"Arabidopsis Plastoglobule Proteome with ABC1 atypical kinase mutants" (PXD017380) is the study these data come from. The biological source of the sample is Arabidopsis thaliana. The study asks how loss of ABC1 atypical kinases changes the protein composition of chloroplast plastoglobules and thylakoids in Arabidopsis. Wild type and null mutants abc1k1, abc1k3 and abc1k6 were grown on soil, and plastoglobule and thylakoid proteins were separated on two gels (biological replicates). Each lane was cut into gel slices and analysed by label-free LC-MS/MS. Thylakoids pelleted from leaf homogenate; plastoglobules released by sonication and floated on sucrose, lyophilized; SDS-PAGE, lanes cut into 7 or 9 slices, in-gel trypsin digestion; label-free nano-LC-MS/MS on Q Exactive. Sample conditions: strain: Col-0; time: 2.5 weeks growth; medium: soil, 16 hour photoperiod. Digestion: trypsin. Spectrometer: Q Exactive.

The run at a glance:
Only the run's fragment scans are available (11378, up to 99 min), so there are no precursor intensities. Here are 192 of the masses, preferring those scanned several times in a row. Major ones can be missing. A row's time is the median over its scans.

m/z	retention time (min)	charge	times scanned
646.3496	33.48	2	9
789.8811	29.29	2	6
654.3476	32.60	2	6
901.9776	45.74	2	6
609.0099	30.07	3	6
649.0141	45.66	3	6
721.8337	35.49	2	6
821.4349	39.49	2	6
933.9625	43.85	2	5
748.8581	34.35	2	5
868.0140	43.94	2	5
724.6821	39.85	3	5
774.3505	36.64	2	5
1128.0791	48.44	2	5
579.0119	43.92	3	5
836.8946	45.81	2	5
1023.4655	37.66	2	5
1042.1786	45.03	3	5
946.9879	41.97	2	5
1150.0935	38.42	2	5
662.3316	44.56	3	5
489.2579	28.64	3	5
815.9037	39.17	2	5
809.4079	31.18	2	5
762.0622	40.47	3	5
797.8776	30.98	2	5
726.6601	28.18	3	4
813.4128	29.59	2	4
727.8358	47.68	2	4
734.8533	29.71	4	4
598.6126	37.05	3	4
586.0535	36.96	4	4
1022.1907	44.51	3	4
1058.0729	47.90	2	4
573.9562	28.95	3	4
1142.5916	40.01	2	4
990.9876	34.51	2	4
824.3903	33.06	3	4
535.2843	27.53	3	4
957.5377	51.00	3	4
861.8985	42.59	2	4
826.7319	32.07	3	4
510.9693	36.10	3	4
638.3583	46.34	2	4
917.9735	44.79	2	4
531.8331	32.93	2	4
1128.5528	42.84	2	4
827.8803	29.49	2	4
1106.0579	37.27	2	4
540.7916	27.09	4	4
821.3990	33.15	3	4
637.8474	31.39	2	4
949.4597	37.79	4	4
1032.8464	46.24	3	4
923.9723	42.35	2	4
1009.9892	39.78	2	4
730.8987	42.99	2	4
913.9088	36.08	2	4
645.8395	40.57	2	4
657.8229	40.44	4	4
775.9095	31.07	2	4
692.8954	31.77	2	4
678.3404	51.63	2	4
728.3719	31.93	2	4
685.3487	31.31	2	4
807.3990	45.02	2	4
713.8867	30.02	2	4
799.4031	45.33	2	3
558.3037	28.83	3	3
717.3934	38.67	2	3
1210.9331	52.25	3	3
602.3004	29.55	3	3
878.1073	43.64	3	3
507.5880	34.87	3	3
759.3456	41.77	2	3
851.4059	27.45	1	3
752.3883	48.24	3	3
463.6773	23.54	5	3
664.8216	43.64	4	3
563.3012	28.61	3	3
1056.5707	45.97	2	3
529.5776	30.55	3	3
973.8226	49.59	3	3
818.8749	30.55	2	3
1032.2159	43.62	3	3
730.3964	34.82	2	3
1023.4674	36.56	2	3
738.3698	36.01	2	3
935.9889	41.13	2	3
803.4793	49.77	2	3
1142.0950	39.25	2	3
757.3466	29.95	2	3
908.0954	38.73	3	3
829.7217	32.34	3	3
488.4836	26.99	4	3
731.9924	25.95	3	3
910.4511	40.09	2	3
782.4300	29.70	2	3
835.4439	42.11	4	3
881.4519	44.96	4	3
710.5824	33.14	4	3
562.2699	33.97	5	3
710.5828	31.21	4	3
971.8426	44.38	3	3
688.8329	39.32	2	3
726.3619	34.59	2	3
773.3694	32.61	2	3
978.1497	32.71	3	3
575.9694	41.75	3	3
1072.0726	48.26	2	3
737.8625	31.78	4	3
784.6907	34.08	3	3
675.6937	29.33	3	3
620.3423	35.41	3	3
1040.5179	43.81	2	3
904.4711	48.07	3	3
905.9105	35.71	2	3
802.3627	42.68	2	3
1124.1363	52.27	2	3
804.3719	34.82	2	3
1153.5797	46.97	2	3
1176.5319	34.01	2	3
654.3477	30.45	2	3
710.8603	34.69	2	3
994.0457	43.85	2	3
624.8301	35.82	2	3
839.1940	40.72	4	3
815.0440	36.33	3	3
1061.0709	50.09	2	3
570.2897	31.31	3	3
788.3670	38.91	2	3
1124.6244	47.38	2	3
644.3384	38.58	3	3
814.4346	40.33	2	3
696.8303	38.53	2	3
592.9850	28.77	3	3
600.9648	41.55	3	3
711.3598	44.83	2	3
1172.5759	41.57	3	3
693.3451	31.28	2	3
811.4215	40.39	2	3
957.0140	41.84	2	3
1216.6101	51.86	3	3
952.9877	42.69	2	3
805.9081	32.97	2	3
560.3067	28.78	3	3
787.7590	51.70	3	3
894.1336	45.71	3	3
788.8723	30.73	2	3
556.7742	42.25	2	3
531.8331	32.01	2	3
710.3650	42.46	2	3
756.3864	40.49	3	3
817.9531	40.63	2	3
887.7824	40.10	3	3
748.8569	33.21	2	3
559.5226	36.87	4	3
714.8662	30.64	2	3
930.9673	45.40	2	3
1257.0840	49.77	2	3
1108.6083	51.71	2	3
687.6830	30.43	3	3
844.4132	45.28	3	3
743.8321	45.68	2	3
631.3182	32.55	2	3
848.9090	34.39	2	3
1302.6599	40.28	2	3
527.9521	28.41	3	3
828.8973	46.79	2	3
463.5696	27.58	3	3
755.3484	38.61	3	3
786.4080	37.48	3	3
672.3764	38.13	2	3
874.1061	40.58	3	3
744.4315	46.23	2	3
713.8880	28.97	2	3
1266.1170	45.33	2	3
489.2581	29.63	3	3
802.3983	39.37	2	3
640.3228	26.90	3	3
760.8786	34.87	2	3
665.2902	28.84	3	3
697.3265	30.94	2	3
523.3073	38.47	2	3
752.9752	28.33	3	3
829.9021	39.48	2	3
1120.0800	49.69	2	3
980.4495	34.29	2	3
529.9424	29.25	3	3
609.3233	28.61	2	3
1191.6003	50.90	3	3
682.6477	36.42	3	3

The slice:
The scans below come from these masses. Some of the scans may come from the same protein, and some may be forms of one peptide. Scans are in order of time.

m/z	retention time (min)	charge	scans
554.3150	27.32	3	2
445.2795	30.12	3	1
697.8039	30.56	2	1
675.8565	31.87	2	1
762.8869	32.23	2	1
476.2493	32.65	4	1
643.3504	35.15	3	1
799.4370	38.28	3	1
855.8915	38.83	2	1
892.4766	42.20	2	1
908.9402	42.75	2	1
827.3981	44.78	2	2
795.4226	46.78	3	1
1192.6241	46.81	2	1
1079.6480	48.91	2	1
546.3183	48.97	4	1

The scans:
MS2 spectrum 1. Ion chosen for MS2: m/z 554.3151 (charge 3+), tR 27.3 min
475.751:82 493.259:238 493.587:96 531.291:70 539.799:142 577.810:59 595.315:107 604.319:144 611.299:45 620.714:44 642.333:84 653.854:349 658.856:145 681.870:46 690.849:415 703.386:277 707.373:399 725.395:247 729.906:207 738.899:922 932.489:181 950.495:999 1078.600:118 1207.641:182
Rank 1: ALAVVEKPIEEHTPK
Reliability: 0.99
Source protein: Remorin (DBP, O80837)
Identified fragments: y8 at 950.495; y13++ at 738.899; y11++ at 653.854; y12++ at 703.386; y13-H2O++ at 729.906; y10 at 1207.641; y8-H2O at 932.489; b12++ at 658.856; y10++ at 604.319; y9++ at 539.799; y9 at 1078.600; y10-H2O++ at 595.315; y8++ at 475.751; y9-NH3++ at 531.291

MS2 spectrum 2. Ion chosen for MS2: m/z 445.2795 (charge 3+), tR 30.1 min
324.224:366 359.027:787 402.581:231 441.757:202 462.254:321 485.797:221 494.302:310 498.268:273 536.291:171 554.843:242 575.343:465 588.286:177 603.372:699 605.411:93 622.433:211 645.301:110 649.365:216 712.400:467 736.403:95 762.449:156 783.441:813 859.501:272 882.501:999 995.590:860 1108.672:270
Rank 1: KPLIVAHLDLSK
Reliability: 0.99
Source protein: Lectin-like protein (LLP, Q9LZF5)
Identified fragments: y8 at 882.501; y9 at 995.590; y7 at 783.441; y11++ at 603.372; y6 at 712.400; y5 at 575.343; y4 at 462.254; b9++ at 494.302; y10 at 1108.672; y10++ at 554.843; y11+++ at 402.581; b9-NH3++ at 485.797; b6 at 622.433; y8++ at 441.757; b6-NH3 at 605.411

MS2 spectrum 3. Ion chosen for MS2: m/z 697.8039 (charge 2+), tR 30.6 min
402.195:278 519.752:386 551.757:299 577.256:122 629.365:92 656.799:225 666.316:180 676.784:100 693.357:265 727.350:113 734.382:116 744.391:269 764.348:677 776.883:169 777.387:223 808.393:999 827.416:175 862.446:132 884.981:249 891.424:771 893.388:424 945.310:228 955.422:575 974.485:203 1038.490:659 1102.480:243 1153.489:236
Rank 1: EYFM[Oxidation]DNM[Oxidation]IATK
Reliability: 0.90
Source protein: Uncharacterized protein (At3g53560, A0A384KTJ9)
Identified fragments: y7 at 808.393; y8-CH4SO at 891.424; y9-CH4SO at 1038.490; y8 at 955.422; y9-CH4SO++ at 519.752; y9++ at 551.757; y7-CH4SO at 744.391; y6 at 693.357; y9 at 1102.480; b7-H2O at 945.310; y6-CH4SO at 629.365

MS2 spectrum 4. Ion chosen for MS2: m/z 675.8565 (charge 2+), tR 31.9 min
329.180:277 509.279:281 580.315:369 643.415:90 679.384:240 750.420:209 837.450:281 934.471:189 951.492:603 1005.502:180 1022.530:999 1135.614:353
Rank 1: TNIANSAVATFNK
Reliability: 0.99
Source protein: hypothetical protein (AT9943_LOCUS18768, A0A7G2F6F4)
Identified fragments: y10 at 1022.530; y9 at 951.492; y5 at 580.315; y11 at 1135.614; y4 at 509.279; y8 at 837.450; b3 at 329.180; y6 at 679.384; y7 at 750.420; y9-NH3 at 934.471; y10-NH3 at 1005.502

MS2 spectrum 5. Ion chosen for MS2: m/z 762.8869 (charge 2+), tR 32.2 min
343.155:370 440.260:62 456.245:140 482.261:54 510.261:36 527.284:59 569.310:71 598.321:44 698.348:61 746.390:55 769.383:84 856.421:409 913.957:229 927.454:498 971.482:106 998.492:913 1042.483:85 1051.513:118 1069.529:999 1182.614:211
Rank 1: DLNLAAASAEEVGHK
Reliability: 0.99
Source protein: Probable 3-hydroxyisobutyrate dehydrogenase, mitochondrial (At4g20930, Q9SUC0)
Identified fragments: y11 at 1069.529; y10 at 998.492; y9 at 927.454; y8 at 856.421; y12 at 1182.614; b4 at 456.245; y11-H2O at 1051.513; y7 at 769.383; y5 at 569.310; y4 at 440.260; y6 at 698.348; b5 at 527.284; b6 at 598.321; b5-NH3 at 510.261

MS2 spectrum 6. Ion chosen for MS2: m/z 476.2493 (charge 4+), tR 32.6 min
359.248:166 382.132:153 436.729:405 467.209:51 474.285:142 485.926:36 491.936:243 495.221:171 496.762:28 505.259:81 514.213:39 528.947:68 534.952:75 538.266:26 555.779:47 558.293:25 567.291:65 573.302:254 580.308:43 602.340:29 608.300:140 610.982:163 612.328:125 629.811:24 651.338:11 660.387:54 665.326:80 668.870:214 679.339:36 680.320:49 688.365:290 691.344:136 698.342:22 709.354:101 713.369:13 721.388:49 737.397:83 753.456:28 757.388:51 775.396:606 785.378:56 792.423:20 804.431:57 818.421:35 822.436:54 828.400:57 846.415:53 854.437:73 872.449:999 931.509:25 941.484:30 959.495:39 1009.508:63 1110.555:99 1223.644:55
Rank 1: ALDEHLITHPSDVDALR
Reliability: 0.99
Source protein: Uncharacterized protein (At3g53560, A0A384KTJ9)
Identified fragments: y8 at 872.449; y7 at 775.396; y8++ at 436.729; y6 at 688.365; y13+++ at 491.936; y12++ at 668.870; internal LDEH at 495.221; y16+++ at 610.982; y11++ at 612.328; y10 at 1110.555; y13++ at 737.397; y9++ at 505.259; b12++ at 665.326; y14+++ at 534.952; y8-H2O at 854.437; y9 at 1009.508; y11 at 1223.644; y7-H2O at 757.388; y10++ at 555.779; internal PSDVD at 514.213; b6 at 679.339; b7 at 792.423

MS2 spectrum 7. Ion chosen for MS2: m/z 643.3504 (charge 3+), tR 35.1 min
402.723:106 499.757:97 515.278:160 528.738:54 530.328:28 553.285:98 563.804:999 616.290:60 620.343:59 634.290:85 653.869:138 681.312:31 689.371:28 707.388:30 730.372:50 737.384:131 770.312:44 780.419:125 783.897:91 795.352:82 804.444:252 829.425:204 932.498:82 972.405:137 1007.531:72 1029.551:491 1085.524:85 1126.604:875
Rank 1: EVLLSM[Oxidation]LPPGAPEQFRK
Reliability: 0.90
Source protein: Beta-carotene isomerase D27-like C-terminal domain-containing protein (C24_LOCUS5358, A0A5S9WS17)
Identified fragments: y10++ at 563.804; y10 at 1126.604; y9 at 1029.551; y6 at 804.444; y9++ at 515.278; y13++ at 737.384; y6++ at 402.723; y8 at 932.498; y11++ at 620.343; y5 at 707.388; y5-H2O at 689.371

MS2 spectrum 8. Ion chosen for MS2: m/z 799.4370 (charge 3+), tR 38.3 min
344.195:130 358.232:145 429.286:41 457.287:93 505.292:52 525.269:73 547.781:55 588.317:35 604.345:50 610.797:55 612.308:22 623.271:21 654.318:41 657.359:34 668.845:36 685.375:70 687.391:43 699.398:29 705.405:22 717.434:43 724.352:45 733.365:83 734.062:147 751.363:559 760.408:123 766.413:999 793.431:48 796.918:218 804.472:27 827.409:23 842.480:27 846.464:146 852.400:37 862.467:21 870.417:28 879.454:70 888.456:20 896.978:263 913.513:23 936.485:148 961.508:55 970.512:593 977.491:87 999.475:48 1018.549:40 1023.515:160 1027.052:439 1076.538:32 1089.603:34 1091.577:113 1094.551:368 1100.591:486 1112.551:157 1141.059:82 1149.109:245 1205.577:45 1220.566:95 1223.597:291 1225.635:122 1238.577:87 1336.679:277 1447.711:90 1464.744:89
Rank 1: VPFLFTVKQLEASGKPESFSGK
Reliability: 0.99
Source protein: Oxygen-evolving enhancer protein 1-2, chloroplastic (PSBO2, Q9S841)
Identified fragments: y21+++ at 766.413; y18++ at 970.512; y7 at 751.363; y20++ at 1100.591; y19++ at 1027.052; y11 at 1094.551; y12 at 1223.597; y13 at 1336.679; y17++ at 896.978; y21++ at 1149.109; y15++ at 796.918; y10 at 1023.515; y9 at 936.485; y20+++ at 734.062; y16++ at 846.464; b3 at 344.195; y20-H2O++ at 1091.577; b4 at 457.287; y14-NH3 at 1447.711; y14 at 1464.744; y7-H2O at 733.365; y5 at 525.269; y8 at 879.454; y11++ at 547.781; y18-H2O++ at 961.508; b5 at 604.345; p-H2O+++ at 793.431; y14-NH3++ at 724.352; y12-H2O at 1205.577; b12++ at 687.391; a4 at 429.286; y6 at 654.318; y19-NH3++ at 1018.549; y13++ at 668.845; y11-H2O at 1076.538; b7 at 804.472; b6 at 705.405; y12++ at 612.308; y17-NH3++ at 888.456

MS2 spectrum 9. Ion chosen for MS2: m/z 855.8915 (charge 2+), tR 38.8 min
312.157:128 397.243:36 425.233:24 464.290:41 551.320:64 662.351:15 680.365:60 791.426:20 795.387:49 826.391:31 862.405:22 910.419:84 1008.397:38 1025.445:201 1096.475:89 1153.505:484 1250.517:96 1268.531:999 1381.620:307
Rank 1: ESLIDGADDDESGFLK
Reliability: 0.99
Source protein: NF-kappa-B inhibitor-like protein (MWD9.13, F4K9U7)
Identified fragments: y12 at 1268.531; y11 at 1153.505; y13 at 1381.620; y9 at 1025.445; b3-H2O at 312.157; y12-H2O at 1250.517; y10 at 1096.475; y8 at 910.419; y5 at 551.320; y6 at 680.365; y7 at 795.387; y4 at 464.290; y6-H2O at 662.351

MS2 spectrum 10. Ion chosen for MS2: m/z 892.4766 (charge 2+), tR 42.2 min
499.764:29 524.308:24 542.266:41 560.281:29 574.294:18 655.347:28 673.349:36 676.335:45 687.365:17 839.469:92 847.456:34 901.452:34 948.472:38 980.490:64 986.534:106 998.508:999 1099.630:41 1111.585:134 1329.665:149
Rank 1: EVLLSMLPPGAPEQFR
Reliability: 0.90
Source protein: Beta-carotene isomerase D27-like C-terminal domain-containing protein (C24_LOCUS5358, A0A5S9WS17)
Identified fragments: y9 at 998.508; y12 at 1329.665; y10 at 1111.585; y9-H2O at 980.490; y5 at 676.335; b6 at 673.349; y8 at 901.452; y9++ at 499.764; b6-H2O at 655.347; b5-H2O at 524.308

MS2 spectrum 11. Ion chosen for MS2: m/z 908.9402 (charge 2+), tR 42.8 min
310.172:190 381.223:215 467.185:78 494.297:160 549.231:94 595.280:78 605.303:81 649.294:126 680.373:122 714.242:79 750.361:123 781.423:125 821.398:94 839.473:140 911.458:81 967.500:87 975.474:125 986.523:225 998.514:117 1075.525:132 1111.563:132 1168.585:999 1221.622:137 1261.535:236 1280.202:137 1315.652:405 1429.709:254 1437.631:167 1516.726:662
Rank 1: SAAASNFGSGWTWLAYK
Reliability: 0.99
Source protein: Superoxide dismutase [Fe] 2, chloroplastic (FSD2, Q9LU64)
Identified fragments: y10 at 1168.585; y13 at 1516.726; y11 at 1315.652; y12 at 1429.709; y2 at 310.172; y4 at 494.297; y9 at 1111.563; b7 at 649.294; y6 at 781.423; y13-NH3++ at 750.361; y5 at 680.373; y15-NH3++ at 821.398; y7 at 967.500

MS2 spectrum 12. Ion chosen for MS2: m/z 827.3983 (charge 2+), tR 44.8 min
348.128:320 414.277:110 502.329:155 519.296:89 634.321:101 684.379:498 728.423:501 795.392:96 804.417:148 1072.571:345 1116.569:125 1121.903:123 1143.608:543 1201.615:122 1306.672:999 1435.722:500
Rank 1: no peptide assigned

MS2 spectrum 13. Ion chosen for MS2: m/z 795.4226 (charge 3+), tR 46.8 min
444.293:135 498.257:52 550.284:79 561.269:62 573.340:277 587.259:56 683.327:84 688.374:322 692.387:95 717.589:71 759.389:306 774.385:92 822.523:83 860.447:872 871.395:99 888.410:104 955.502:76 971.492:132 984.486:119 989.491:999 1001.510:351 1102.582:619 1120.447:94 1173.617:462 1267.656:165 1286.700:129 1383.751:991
Rank 1: NIDFAQAAGLPLAIETADEGLVR
Reliability: 0.99
Source protein: NADPH-dependent alkenal/one oxidoreductase, chloroplastic (AOR, Q9ZUC1)
Identified fragments: y9 at 989.491; y13 at 1383.751; y8 at 860.447; y10 at 1102.582; y11 at 1173.617; b10 at 1001.510; y6 at 688.374; y7 at 759.389; y5 at 573.340; y4 at 444.293; y9-H2O at 971.492; y12 at 1286.700; b10-NH3 at 984.486; b9 at 888.410; b9-NH3 at 871.395; y13++ at 692.387; b5 at 561.269

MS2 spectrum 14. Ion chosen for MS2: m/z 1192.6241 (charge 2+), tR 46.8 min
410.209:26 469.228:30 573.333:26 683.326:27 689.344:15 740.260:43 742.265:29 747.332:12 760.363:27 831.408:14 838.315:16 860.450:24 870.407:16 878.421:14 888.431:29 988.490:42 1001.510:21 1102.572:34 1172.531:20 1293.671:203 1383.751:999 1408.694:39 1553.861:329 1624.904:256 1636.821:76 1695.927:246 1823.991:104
The same neutral mass as scan 13, in a different charge state and at about the same time. The peaks in common include scan 13's b10, y5, y8, y10 and y13.
Rank 1: NIDFAQAAGLPLAIETADEGLVR
Reliability: 0.90
Source protein: NADPH-dependent alkenal/one oxidoreductase, chloroplastic (AOR, Q9ZUC1)
Identified fragments: y13 at 1383.751; y15 at 1553.861; y16 at 1624.904; y17 at 1695.927; y18 at 1823.991; y10 at 1102.572; b9 at 888.431; b7 at 760.363; y5 at 573.333; y8 at 860.450; b10 at 1001.510; b9-H2O at 870.407; b8 at 831.408

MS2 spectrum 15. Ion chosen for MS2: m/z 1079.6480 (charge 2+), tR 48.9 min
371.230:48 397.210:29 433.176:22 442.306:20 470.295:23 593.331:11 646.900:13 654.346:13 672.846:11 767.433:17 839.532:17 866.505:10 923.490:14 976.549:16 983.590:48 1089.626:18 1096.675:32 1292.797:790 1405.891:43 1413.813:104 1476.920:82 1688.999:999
Rank 1: IVTGVPDAIPVIGSPLVELLR
Reliability: 0.90
Source protein: Cytochrome b6 (petB, P56773)
Identified fragments: y16 at 1688.999; y12 at 1292.797; y14 at 1476.920; y9 at 983.590; b4 at 371.230; y13 at 1405.891; y10 at 1096.675; internal PDAI at 397.210; b5 at 470.295; a5 at 442.306; y7 at 839.532; y12++ at 646.900; internal PDAIPV at 593.331; b9 at 866.505

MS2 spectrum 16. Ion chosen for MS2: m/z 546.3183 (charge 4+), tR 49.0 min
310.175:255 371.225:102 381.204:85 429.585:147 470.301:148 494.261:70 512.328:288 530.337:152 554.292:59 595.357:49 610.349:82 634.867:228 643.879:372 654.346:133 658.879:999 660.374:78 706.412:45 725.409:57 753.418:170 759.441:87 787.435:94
Rank 1: IVTGVPDAIPVIGSPLVELLR with an aluminium ion in place of three protons (+23.958 Da) (unlocalised)
Reliability: 0.40
Source protein: Cytochrome b6 (petB, P56773), if the peptide is right
Identified fragments: y12++ at 658.879; b8 at 753.418; b5 at 470.301; b4 at 371.225; y11++ at 610.349; internal PDAIP at 494.261; y4 at 554.292; y13-H2O++ at 706.412

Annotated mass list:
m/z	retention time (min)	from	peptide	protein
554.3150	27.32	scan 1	ALAVVEKPIEEHTPK	DBP
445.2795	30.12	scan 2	KPLIVAHLDLSK	LLP
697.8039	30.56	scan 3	EYFM[Oxidation]DNM[Oxidation]IATK	Uncharacterized protein (A0A384KTJ9)
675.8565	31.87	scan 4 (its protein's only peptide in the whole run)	TNIANSAVATFNK	hypothetical protein (A0A7G2F6F4) (rests on one peptide)
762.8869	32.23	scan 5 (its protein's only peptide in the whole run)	DLNLAAASAEEVGHK	At4g20930 (rests on one peptide)
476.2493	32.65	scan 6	ALDEHLITHPSDVDALR	Uncharacterized protein (A0A384KTJ9)
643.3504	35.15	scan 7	EVLLSM[Oxidation]LPPGAPEQFRK	Beta-carotene isomerase D27-like C-terminal domain-containing protein (A0A5S9WS17)
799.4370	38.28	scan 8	VPFLFTVKQLEASGKPESFSGK	PSBO2
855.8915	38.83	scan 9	ESLIDGADDDESGFLK	MWD9.13
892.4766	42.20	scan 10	EVLLSMLPPGAPEQFR	Beta-carotene isomerase D27-like C-terminal domain-containing protein (A0A5S9WS17)
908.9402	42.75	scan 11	SAAASNFGSGWTWLAYK	FSD2
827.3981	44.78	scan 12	unlabelled	-
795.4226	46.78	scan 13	NIDFAQAAGLPLAIETADEGLVR	AOR
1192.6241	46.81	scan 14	NIDFAQAAGLPLAIETADEGLVR	AOR
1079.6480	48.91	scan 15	IVTGVPDAIPVIGSPLVELLR	petB
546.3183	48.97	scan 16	IVTGVPDAIPVIGSPLVELLR, carrying an aluminium ion in place of three protons (+23.958 Da) at an undetermined site (only a guess)	petB, if the peptide is right

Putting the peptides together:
- Scans 3 and 6: 2 peptides of Uncharacterized protein (At3g53560, A0A384KTJ9). These scans cover residues 166-182 and 359-369 of its 388 residues.
- Scans 7 and 10: 2 peptides of Beta-carotene isomerase D27-like C-terminal domain-containing protein (C24_LOCUS5358, A0A5S9WS17). These scans cover residues 102-118 of its 250 residues.